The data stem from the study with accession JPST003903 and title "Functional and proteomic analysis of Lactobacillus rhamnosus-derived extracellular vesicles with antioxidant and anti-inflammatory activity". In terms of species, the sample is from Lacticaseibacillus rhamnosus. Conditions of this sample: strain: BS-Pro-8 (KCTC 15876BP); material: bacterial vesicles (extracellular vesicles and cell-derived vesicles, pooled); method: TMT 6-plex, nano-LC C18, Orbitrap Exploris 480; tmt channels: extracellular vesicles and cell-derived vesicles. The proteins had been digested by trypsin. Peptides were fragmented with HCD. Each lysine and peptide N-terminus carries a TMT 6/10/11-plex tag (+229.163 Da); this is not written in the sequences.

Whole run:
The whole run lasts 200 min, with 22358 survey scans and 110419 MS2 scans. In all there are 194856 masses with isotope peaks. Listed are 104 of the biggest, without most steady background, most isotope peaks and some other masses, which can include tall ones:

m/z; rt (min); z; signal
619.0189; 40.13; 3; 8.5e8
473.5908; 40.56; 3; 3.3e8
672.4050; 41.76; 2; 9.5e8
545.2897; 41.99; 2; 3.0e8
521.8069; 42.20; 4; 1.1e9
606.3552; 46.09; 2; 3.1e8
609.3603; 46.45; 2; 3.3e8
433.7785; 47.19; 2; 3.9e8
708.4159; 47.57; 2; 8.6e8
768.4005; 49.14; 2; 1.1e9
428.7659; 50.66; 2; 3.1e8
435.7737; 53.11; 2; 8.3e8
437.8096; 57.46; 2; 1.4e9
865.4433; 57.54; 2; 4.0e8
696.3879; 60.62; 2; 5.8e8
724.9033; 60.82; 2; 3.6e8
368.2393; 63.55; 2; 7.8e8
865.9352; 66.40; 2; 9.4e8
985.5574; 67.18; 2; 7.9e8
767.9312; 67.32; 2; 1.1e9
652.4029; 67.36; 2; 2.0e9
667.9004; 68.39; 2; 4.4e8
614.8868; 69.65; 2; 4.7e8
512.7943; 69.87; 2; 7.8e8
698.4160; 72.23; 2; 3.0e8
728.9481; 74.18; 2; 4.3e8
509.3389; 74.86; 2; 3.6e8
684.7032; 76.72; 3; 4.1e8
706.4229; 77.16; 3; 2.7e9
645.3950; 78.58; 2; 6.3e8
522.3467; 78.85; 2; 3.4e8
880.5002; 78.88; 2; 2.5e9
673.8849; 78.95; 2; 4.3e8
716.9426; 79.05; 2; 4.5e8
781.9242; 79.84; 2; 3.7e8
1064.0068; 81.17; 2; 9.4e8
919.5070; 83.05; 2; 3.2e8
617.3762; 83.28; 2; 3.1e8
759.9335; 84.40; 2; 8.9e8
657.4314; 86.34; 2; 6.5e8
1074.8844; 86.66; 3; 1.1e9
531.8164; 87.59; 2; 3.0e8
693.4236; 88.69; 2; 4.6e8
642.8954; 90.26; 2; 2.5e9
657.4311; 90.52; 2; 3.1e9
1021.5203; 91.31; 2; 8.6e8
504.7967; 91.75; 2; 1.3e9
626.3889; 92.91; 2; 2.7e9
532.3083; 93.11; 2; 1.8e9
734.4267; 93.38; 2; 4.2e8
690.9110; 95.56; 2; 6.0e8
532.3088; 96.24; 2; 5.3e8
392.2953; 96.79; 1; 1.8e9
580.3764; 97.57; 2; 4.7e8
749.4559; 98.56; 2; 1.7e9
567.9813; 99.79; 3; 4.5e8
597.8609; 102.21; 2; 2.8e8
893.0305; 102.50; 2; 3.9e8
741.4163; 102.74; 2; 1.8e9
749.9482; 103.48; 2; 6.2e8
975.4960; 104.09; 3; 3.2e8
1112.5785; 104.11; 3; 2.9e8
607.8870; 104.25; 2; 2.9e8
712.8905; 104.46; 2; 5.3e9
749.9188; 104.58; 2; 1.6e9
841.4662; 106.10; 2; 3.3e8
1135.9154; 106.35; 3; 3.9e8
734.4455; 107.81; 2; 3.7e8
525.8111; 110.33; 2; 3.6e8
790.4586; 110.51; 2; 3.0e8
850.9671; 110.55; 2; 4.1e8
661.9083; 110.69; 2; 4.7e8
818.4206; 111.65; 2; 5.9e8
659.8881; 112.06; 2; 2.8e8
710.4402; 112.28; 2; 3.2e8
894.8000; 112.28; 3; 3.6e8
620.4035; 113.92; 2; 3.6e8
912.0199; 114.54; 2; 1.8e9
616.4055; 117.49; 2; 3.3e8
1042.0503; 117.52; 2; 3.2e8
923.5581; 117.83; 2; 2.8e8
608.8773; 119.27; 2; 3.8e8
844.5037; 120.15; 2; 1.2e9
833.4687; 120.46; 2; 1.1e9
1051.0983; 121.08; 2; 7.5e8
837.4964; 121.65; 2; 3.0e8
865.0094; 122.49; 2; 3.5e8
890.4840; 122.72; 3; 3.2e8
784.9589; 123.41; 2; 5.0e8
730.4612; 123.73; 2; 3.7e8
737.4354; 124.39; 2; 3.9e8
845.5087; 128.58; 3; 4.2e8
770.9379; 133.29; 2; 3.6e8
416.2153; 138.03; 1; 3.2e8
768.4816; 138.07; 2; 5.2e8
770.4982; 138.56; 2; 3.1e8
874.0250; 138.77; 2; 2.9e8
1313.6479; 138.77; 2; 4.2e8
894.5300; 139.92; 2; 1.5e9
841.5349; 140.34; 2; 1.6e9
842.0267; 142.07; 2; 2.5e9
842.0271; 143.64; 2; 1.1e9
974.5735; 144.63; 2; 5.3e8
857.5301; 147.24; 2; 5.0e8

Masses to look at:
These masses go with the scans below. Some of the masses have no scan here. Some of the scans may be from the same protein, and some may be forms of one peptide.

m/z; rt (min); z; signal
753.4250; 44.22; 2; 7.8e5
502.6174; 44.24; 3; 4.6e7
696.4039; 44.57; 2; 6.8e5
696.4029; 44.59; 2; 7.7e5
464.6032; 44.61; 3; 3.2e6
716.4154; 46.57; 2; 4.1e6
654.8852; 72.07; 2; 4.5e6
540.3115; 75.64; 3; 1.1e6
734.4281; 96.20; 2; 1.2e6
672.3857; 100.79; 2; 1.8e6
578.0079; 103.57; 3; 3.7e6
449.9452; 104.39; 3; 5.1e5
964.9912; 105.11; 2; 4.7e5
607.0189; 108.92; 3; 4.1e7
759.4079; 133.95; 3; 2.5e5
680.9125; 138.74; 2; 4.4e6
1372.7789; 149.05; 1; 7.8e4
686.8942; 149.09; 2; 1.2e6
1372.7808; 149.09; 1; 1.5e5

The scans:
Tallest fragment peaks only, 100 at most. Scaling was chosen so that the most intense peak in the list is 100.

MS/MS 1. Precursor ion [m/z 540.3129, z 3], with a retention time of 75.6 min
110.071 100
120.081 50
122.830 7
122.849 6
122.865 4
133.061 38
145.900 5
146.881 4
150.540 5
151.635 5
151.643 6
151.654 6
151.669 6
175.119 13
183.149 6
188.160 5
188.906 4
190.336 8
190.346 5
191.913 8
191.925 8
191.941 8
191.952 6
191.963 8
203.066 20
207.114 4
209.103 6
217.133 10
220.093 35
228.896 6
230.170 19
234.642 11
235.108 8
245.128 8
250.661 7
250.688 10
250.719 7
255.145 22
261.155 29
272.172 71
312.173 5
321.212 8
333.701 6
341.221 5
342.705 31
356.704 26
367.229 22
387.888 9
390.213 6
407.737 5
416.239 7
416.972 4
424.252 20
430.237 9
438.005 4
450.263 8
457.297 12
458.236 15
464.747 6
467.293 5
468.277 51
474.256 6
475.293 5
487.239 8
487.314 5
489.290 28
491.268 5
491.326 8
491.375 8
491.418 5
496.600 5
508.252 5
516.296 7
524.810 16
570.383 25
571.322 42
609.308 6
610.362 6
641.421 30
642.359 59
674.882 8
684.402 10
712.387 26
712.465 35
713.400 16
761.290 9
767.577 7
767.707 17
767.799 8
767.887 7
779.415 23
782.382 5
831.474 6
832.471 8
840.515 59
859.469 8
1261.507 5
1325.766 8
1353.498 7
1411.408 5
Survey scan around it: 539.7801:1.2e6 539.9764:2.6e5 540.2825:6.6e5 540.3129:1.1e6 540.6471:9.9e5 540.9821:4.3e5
Assigned peaks: {"y1": 175.119, "y2": 272.172, "y4": 458.236, "y5": 571.322, "y6": 642.359, "y7": 779.415, "y7^2+": 390.213, "b2": 457.297, "b3": 570.383, "b4": 641.421, "b5": 712.465, "b6": 840.515, "b7^2+": 489.290, "b8^2+": 524.810, "y2-NH3": 255.145, "b8-NH3^2+": 516.296, "imm(H)": 110.071, "cleaved tag": 230.170}
Proposed peptide: LNLAAQHALGEPR (almost certain, 99%)

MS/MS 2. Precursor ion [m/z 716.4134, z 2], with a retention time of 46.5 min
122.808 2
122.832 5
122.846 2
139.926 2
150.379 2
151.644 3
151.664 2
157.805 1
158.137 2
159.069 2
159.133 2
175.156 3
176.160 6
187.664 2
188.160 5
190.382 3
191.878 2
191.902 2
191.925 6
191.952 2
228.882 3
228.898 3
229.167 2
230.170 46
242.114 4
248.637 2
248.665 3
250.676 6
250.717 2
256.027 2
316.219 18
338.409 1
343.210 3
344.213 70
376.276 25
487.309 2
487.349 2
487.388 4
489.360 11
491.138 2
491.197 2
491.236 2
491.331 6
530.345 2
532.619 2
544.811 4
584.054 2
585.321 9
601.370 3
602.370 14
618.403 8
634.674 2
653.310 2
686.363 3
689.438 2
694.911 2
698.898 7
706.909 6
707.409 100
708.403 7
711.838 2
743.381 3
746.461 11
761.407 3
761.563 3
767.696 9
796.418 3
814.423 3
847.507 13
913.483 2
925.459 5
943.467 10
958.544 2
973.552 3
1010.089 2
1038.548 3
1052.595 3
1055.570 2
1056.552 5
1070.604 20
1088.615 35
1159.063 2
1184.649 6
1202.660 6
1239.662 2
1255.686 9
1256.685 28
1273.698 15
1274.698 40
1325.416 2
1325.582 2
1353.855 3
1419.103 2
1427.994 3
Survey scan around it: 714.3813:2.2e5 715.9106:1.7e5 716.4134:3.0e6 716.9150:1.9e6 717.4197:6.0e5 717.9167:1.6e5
Assigned peaks: {"y1": 376.276, "y2": 489.360, "y3": 618.403, "y4": 746.461, "b4": 686.363, "b5": 814.423, "b6": 943.467, "b7": 1056.552, "y3-NH3": 601.370, "y7-NH3": 1070.604, "b5-H2O": 796.418, "b6-H2O": 925.459, "b7-H2O": 1038.548, "prec-H2O^2+": 707.409, "cleaved tag": 230.170}
Proposed peptide: DQVNQELK (about even, 45%)

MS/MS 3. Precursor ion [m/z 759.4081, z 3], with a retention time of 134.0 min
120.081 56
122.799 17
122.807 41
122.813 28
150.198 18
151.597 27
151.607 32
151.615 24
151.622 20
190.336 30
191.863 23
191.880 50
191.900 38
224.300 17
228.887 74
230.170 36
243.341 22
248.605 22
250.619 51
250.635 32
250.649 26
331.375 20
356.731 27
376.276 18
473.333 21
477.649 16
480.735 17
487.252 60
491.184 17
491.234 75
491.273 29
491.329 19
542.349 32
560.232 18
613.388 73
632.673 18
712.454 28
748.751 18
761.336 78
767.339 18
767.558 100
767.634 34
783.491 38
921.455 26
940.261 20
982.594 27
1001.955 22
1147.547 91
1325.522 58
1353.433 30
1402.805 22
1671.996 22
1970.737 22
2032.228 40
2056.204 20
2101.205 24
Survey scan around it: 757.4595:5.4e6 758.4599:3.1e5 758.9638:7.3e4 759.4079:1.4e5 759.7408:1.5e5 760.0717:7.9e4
Assigned peaks: {"y7": 921.455, "y9": 1147.547, "b3": 542.349, "b4": 613.388, "b5": 712.454, "b6": 783.491, "b8": 982.594, "imm(F)": 120.081, "cleaved tag": 230.170}
Proposed peptide: LAQAVAAQFPEFEAHYVR (highly likely, 90%)

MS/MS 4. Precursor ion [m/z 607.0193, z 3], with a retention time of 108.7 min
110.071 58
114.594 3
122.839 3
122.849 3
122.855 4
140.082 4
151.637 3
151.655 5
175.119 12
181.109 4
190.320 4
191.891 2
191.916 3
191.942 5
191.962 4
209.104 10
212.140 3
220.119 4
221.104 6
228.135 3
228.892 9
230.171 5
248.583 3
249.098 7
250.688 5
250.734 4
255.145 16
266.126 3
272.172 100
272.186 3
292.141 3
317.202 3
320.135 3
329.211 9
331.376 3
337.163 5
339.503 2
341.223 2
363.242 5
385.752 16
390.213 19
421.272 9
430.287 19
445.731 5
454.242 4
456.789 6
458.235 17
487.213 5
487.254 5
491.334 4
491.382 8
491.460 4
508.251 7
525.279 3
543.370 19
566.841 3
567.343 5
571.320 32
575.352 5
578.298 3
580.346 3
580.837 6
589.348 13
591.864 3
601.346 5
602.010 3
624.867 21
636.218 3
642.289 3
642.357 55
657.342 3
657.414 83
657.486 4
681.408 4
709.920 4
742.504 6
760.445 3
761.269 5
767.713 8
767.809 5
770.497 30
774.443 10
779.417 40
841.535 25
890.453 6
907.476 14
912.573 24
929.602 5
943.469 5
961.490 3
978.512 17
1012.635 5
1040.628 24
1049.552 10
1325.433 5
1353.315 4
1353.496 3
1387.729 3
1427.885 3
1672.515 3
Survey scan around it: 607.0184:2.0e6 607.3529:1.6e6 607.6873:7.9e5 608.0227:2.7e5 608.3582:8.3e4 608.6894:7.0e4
Compared with scan 1, the neutral mass is about 200.12 Da heavier. Shared peaks include that scan's y1, y2, y4, y5, y6, y7 and y7^2+. Moved by the same mass: that scan's b2 to 657.414 (b4 here), b3 to 770.497 (b5 here), b4 to 841.535 (b6 here), b5 to 912.573 (b7 here), b6 to 1040.628 (b8 here).
Assigned peaks: {"y1": 175.119, "y2": 272.172, "y4": 458.235, "y5": 571.320, "y6": 642.357, "y7": 779.417, "y7^2+": 390.213, "y8": 907.476, "y8^2+": 454.242, "y9": 978.512, "y10": 1049.552, "y10^2+": 525.279, "b1": 317.202, "b2": 430.287, "b3": 543.370, "b4": 657.414, "b5": 770.497, "b6": 841.535, "b7": 912.573, "b8": 1040.628, "b9^2+": 589.348, "b10^2+": 624.867, "b11^2+": 681.408, "b12^2+": 709.920, "b13^2+": 774.443, "y2-NH3": 255.145, "y8-NH3": 890.453, "y8-NH3^2+": 445.731, "y9-NH3": 961.490, "b9-H2O^2+": 580.346, "b9-NH3^2+": 580.837, "a5": 742.504, "a8": 1012.635, "prec-NH3^3+": 601.346, "int(HA-CO)": 181.109, "int(HA)": 209.104, "int(LN)": 228.135, "int(QH)": 266.126, "int(AQH)": 337.163, "imm(H)": 110.071, "cleaved tag": 230.171}
Proposed peptide: SLLNLAAQHALGEPR (almost certain, 99%)

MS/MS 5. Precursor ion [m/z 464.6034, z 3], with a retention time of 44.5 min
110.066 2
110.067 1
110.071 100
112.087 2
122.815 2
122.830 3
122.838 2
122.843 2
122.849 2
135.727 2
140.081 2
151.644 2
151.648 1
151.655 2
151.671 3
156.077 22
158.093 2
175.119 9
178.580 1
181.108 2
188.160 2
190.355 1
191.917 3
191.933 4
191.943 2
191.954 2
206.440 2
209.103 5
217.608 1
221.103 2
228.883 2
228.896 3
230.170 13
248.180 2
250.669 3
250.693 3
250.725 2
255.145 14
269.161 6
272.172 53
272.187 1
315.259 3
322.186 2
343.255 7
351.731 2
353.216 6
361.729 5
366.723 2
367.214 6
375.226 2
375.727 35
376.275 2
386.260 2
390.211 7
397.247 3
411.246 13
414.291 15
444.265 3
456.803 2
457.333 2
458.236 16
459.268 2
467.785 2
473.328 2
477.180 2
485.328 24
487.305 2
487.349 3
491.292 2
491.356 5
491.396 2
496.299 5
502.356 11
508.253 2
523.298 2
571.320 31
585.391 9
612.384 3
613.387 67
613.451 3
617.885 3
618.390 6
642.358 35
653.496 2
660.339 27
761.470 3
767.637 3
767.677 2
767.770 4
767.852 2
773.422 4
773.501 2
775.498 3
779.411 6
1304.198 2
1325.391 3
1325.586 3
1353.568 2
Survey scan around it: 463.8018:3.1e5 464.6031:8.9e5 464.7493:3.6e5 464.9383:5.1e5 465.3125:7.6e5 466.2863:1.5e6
Relative to scan 1, the neutral mass is about 227.13 Da lighter. The peaks in common include that scan's y1, y2, y4, y5, y6, y7 and y7^2+. Moved by the same mass, divided by the ion's charge: that scan's b3 to 343.255 (b1 here), b4 to 414.291 (b2 here), b5 to 485.328 (b3 here), b6 to 613.387 (b4 here), b7^2+ to 375.727 (b5^2+ here).
Assigned peaks: {"y1": 175.119, "y2": 272.172, "y4": 458.236, "y5": 571.320, "y6": 642.358, "y7": 779.411, "y7^2+": 390.211, "b1": 343.255, "b2": 414.291, "b3": 485.328, "b4": 613.387, "b5^2+": 375.727, "b6^2+": 411.246, "b7^2+": 467.785, "b8^2+": 496.299, "y1-NH3": 158.093, "y2-NH3": 255.145, "b5-H2O^2+": 366.723, "b5-NH3^2+": 367.214, "a1": 315.259, "a3": 457.333, "a4": 585.391, "int(HA-CO)": 181.108, "int(HA)": 209.103, "int(HAL)": 322.186, "imm(H)": 110.071, "imm(R-NH3)": 112.087, "cleaved tag": 230.170}
Proposed peptide: LAAQHALGEPR (almost certain, 99%)

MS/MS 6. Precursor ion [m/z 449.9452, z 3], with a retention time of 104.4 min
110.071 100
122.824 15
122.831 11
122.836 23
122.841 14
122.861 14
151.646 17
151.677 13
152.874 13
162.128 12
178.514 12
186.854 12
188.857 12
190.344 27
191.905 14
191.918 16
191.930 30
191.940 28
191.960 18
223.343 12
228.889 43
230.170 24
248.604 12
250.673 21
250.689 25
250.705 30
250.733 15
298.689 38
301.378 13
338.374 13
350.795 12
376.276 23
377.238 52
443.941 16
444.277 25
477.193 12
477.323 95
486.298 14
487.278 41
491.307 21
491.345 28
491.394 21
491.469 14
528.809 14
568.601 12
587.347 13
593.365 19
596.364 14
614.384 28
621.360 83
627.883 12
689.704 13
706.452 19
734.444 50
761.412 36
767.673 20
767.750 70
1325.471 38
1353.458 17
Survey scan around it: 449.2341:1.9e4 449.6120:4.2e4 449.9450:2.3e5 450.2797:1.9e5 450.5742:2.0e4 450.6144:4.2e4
Assigned peaks: {"y1": 376.276, "y2": 477.323, "y3": 614.384, "y6^2+": 486.298, "b1": 377.238, "b3": 621.360, "b4": 734.444, "y3-H2O^2+": 298.689, "a3": 593.365, "a4": 706.452, "prec-H2O^3+": 443.941, "imm(H)": 110.071, "cleaved tag": 230.170, "prec-H2O^3+ 13C": 444.277}
Proposed peptide: FPFIHTK (more likely than not, 70%)

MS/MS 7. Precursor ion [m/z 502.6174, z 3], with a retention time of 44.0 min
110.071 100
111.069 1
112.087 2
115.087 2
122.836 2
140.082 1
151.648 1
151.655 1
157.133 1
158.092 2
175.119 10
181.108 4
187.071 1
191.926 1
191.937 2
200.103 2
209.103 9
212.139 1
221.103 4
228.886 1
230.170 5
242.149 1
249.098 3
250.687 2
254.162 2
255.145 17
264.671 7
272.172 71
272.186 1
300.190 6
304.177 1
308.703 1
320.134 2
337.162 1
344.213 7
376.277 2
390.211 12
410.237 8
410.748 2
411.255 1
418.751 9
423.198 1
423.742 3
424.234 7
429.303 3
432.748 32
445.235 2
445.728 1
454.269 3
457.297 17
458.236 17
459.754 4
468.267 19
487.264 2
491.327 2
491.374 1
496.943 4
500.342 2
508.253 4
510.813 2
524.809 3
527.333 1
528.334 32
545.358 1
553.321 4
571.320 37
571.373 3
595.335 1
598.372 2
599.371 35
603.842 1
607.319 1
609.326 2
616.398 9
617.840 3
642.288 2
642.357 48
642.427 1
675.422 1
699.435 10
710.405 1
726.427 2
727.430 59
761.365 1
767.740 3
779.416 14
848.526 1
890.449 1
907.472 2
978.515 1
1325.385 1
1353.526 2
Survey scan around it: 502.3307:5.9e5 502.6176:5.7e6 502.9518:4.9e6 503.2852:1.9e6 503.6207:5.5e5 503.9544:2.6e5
Against scan 1, the neutral mass is about 113.09 Da lighter. The peaks in common include scan 1's y1, y2, y4, y5, y6, y7 and y7^2+. Shifted by that mass: that scan's b2 to 344.213 (b1 here), b3 to 457.297 (b2 here), b4 to 528.334 (b3 here), b5 to 599.371 (b4 here), b6 to 727.430 (b5 here).
Assigned peaks: {"y1": 175.119, "y2": 272.172, "y4": 458.236, "y5": 571.320, "y6": 642.357, "y7": 779.416, "y7^2+": 390.211, "y8": 907.472, "y9": 978.515, "b1": 344.213, "b2": 457.297, "b3": 528.334, "b4": 599.371, "b5": 727.430, "b6^2+": 432.748, "b7^2+": 468.267, "b8^2+": 524.809, "b9^2+": 553.321, "b10^2+": 617.840, "y1-NH3": 158.092, "y2-H2O": 254.162, "y2-NH3": 255.145, "y8-NH3": 890.449, "y8-H2O^2+": 445.235, "y8-NH3^2+": 445.728, "b5-NH3": 710.405, "b6-H2O^2+": 423.742, "b6-NH3^2+": 424.234, "b7-NH3^2+": 459.754, "b10-NH3^2+": 609.326, "a2": 429.303, "a3": 500.342, "a4": 571.373, "a5": 699.435, "prec-NH3^3+": 496.943, "int(HA-CO)": 181.108, "int(GE)": 187.071, "int(AQ)": 200.103, "int(HA)": 209.103, "int(ALG)": 242.149, "int(AQH)": 337.162, "imm(H)": 110.071, "imm(R-NH3)": 112.087, "cleaved tag": 230.170}
Proposed peptide: NLAAQHALGEPR (almost certain, 99%)

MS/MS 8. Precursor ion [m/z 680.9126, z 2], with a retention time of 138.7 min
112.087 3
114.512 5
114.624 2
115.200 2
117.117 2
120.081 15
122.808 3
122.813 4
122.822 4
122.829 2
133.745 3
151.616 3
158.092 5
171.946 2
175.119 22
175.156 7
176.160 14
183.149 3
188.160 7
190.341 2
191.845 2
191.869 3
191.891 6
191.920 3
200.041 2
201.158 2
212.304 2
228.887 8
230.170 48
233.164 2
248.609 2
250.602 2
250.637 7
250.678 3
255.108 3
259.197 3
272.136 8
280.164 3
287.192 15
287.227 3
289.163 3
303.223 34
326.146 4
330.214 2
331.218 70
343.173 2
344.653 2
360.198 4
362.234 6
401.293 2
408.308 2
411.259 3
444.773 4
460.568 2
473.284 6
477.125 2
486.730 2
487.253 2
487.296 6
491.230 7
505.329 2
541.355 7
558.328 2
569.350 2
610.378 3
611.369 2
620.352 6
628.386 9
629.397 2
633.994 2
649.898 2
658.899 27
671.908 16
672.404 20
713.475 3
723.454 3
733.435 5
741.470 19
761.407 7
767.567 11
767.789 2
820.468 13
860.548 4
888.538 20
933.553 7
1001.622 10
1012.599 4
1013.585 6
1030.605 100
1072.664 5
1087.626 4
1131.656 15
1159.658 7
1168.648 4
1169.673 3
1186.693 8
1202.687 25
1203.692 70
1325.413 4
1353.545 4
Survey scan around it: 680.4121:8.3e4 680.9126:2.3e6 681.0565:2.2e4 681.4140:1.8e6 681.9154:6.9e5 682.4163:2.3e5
Assigned peaks: {"y1": 175.119, "y2": 289.163, "y3": 360.198, "y4": 473.284, "y5": 620.352, "y6": 733.435, "y7": 820.468, "y8": 933.553, "y9": 1030.605, "b1": 331.218, "b3": 541.355, "b4": 628.386, "b5": 741.470, "b6": 888.538, "b7": 1001.622, "b8": 1072.664, "b9": 1186.693, "y1-NH3": 158.092, "y2-NH3": 272.136, "y3-NH3": 343.173, "y9-H2O": 1012.599, "y9-NH3": 1013.585, "b4-H2O": 610.378, "b5-H2O": 723.454, "b9-NH3": 1169.673, "a1": 303.223, "a5": 713.475, "a6": 860.548, "prec-H2O^2+": 671.908, "prec-NH3^2+": 672.404, "int(PLSL)": 411.259, "int(PLSLF)": 558.328, "imm(R-NH3)": 112.087, "imm(F)": 120.081, "cleaved tag": 230.170}
Proposed peptide: TPLSLFLANR (almost certain, 99%)

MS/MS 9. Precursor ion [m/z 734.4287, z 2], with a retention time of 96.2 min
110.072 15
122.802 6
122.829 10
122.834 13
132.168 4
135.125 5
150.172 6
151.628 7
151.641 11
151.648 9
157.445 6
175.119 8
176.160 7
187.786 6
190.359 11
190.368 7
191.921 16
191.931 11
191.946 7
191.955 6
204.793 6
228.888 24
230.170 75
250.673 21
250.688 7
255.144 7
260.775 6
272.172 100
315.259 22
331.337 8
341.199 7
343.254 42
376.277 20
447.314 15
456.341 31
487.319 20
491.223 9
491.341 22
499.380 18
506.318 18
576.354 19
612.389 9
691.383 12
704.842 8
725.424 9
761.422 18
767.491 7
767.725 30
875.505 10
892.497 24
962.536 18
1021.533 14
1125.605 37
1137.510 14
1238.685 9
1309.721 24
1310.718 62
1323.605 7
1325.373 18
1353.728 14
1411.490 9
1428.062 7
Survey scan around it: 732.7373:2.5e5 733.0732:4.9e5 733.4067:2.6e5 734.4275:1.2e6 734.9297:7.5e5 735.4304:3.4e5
Assigned peaks: {"y1": 376.277, "y2": 447.314, "y3": 576.354, "y4": 691.383, "y6": 875.505, "y7": 962.536, "y8": 1125.605, "b1": 343.254, "b2": 506.318, "b6": 892.497, "b7": 1021.533, "a1": 315.259, "prec-H2O^2+": 725.424, "cleaved tag": 230.170}
Proposed peptide: IYSAIDEAK (almost certain, 99%)

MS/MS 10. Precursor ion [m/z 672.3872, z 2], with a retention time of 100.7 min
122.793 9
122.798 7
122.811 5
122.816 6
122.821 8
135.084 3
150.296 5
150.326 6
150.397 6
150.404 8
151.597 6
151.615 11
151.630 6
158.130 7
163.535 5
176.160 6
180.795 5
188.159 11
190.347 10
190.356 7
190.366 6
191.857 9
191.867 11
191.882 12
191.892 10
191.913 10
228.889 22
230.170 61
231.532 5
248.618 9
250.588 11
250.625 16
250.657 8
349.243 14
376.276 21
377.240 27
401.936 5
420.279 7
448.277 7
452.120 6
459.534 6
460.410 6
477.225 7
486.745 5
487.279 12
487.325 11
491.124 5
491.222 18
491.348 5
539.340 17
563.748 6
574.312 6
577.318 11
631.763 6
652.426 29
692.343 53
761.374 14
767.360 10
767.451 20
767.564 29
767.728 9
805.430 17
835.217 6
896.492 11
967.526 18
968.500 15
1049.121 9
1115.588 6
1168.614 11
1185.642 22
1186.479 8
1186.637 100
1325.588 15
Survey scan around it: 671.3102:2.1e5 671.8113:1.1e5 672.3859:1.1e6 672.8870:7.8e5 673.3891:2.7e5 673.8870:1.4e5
Assigned peaks: {"y1": 376.276, "y2": 539.340, "y3": 652.426, "y4": 767.451, "y5": 896.492, "y6": 967.526, "b1": 377.240, "b2": 448.277, "b3": 577.318, "b4": 692.343, "b5": 805.430, "b6": 968.500, "a1": 349.243, "a2": 420.279, "cleaved tag": 230.170}
Proposed peptide: FAEDLYK (almost certain, 99%)

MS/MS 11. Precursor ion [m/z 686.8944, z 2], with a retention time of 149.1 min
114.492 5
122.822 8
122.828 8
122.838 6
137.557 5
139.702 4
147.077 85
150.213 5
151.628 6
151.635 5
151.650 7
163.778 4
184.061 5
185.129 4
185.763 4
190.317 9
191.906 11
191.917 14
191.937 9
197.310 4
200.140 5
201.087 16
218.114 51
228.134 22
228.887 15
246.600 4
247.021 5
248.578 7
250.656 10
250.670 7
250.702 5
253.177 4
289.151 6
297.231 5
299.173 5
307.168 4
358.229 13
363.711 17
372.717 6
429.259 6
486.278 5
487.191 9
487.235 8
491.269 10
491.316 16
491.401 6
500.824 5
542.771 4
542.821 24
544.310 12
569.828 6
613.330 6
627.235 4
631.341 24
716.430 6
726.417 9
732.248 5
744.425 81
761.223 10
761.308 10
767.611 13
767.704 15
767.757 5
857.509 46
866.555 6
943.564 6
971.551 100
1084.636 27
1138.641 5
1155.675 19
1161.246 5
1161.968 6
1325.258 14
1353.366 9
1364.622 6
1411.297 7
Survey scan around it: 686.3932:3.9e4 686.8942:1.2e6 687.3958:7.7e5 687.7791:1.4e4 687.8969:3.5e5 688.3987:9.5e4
Assigned peaks: {"y1": 147.077, "y2": 218.114, "y3": 289.151, "b1": 358.229, "b2": 544.310, "b3": 631.341, "b4": 744.425, "b5": 857.509, "b6": 971.551, "b7": 1084.636, "b8": 1155.675, "y2-NH3": 201.087, "b3-H2O": 613.330, "b4-H2O": 726.417, "b8-NH3": 1138.641, "a4": 716.430, "a6": 943.564, "int(LA)": 185.129, "int(LN-CO)": 200.140, "int(LN)": 228.134, "int(NLA)": 299.173}
Proposed peptide: QWSLLNLAAQ (almost certain, 99%)

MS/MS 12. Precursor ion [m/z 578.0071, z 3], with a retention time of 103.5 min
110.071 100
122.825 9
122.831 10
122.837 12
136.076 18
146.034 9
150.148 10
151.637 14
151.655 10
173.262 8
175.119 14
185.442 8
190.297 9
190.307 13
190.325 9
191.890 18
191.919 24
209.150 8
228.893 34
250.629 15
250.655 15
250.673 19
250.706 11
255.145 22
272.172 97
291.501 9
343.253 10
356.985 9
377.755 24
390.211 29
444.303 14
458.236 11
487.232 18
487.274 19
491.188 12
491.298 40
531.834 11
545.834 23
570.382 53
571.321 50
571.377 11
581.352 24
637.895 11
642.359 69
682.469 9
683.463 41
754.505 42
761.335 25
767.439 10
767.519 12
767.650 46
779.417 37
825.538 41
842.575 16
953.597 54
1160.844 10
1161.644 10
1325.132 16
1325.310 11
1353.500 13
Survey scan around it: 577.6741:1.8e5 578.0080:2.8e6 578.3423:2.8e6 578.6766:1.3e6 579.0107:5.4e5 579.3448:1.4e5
Against scan 4, the neutral mass is about 87.04 Da lighter. The peaks in common include that scan's y1, y2, y4, y5, y6, y7 and y7^2+. Shifted by that mass: that scan's b2 to 343.253 (b1 here), b4 to 570.382 (b3 here), b5 to 683.463 (b4 here), b6 to 754.505 (b5 here), b7 to 825.538 (b6 here).
Assigned peaks: {"y1": 175.119, "y2": 272.172, "y4": 458.236, "y5": 571.321, "y6": 642.359, "y7": 779.417, "y7^2+": 390.211, "b1": 343.253, "b3": 570.382, "b4": 683.463, "b5": 754.505, "b6": 825.538, "b7": 953.597, "b8^2+": 545.834, "b9^2+": 581.352, "b10^2+": 637.895, "y2-NH3": 255.145, "imm(H)": 110.071}
Proposed peptide: LLNLAAQHALGEPR (almost certain, 99%)

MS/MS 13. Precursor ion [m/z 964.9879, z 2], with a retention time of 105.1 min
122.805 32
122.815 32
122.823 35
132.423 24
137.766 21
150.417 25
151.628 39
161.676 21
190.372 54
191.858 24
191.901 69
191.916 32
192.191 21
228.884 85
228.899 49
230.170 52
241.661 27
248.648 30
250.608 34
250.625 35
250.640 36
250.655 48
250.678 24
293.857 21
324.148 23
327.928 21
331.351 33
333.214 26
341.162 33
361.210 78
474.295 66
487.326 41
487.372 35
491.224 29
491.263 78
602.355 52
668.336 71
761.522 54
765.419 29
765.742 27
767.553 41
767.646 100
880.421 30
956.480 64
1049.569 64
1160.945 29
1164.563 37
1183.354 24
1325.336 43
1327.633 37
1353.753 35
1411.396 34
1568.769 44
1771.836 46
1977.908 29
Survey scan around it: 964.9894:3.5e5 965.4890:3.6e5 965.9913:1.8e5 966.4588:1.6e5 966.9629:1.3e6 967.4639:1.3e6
Assigned peaks: {"y6": 668.336, "y8": 880.421, "y11": 1164.563, "y12": 1327.633, "y14": 1568.769, "b1": 361.210, "b2": 474.295, "b3": 602.355, "b4": 765.419, "b7": 1049.569, "a1": 333.214, "prec-NH3^2+": 956.480, "cleaved tag": 230.170}
Proposed peptide: MIQYGLNPDTAYSAR (highly likely, 90%)

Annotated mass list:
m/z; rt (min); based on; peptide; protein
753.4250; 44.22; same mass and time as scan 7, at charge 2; NLAAQHALGEPR; FAD-dependent oxidoreductase (A0A508YYN2)
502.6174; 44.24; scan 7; NLAAQHALGEPR; FAD-dependent oxidoreductase (A0A508YYN2)
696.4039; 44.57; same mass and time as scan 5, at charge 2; LAAQHALGEPR; FAD-dependent oxidoreductase (A0A508YYN2)
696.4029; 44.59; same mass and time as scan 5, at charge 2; LAAQHALGEPR; FAD-dependent oxidoreductase (A0A508YYN2)
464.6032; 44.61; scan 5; LAAQHALGEPR; FAD-dependent oxidoreductase (A0A508YYN2)
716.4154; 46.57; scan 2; DQVNQELK (only a guess); Putative pyruvate, phosphate dikinase regulatory protein (A0A2A5L2E4), if the peptide is right
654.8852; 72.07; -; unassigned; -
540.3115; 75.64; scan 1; LNLAAQHALGEPR; FAD-dependent oxidoreductase (A0A508YYN2)
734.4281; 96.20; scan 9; IYSAIDEAK; Putative pyruvate, phosphate dikinase regulatory protein (A0A2A5L2E4)
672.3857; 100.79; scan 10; FAEDLYK; Putative pyruvate, phosphate dikinase regulatory protein (A0A2A5L2E4)
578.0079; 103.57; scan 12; LLNLAAQHALGEPR; FAD-dependent oxidoreductase (A0A508YYN2)
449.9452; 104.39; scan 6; FPFIHTK (uncertain); Putative pyruvate, phosphate dikinase regulatory protein (A0A2A5L2E4), if the peptide is right
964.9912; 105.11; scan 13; MIQYGLNPDTAYSAR; Putative pyruvate, phosphate dikinase regulatory protein (A0A2A5L2E4)
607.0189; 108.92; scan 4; SLLNLAAQHALGEPR; FAD-dependent oxidoreductase (A0A508YYN2)
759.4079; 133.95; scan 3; LAQAVAAQFPEFEAHYVR; Putative pyruvate, phosphate dikinase regulatory protein (A0A2A5L2E4)
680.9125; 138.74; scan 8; TPLSLFLANR; Putative pyruvate, phosphate dikinase regulatory protein (A0A2A5L2E4)
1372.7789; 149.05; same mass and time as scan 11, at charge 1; QWSLLNLAAQ; FAD-dependent oxidoreductase (A0A508YYN2)
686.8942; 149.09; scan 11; QWSLLNLAAQ; FAD-dependent oxidoreductase (A0A508YYN2)
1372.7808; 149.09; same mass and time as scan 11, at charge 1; QWSLLNLAAQ; FAD-dependent oxidoreductase (A0A508YYN2)

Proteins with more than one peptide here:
- Scans 1, 4, 5, 7, 11 and 12: 6 peptides of FAD-dependent oxidoreductase (E6L36_12780, A0A508YYN2). These scans cover residues 439-455 of its 456 residues.
- Scans 3, 8, 9, 10 and 13: 5 peptides of Putative pyruvate, phosphate dikinase regulatory protein (BWR10_07340, A0A2A5L2E4). These scans cover residues 21-38, 48-56, 157-166, 211-225 and 234-240 of its 276 residues. Scans 2 and 6 may belong here too.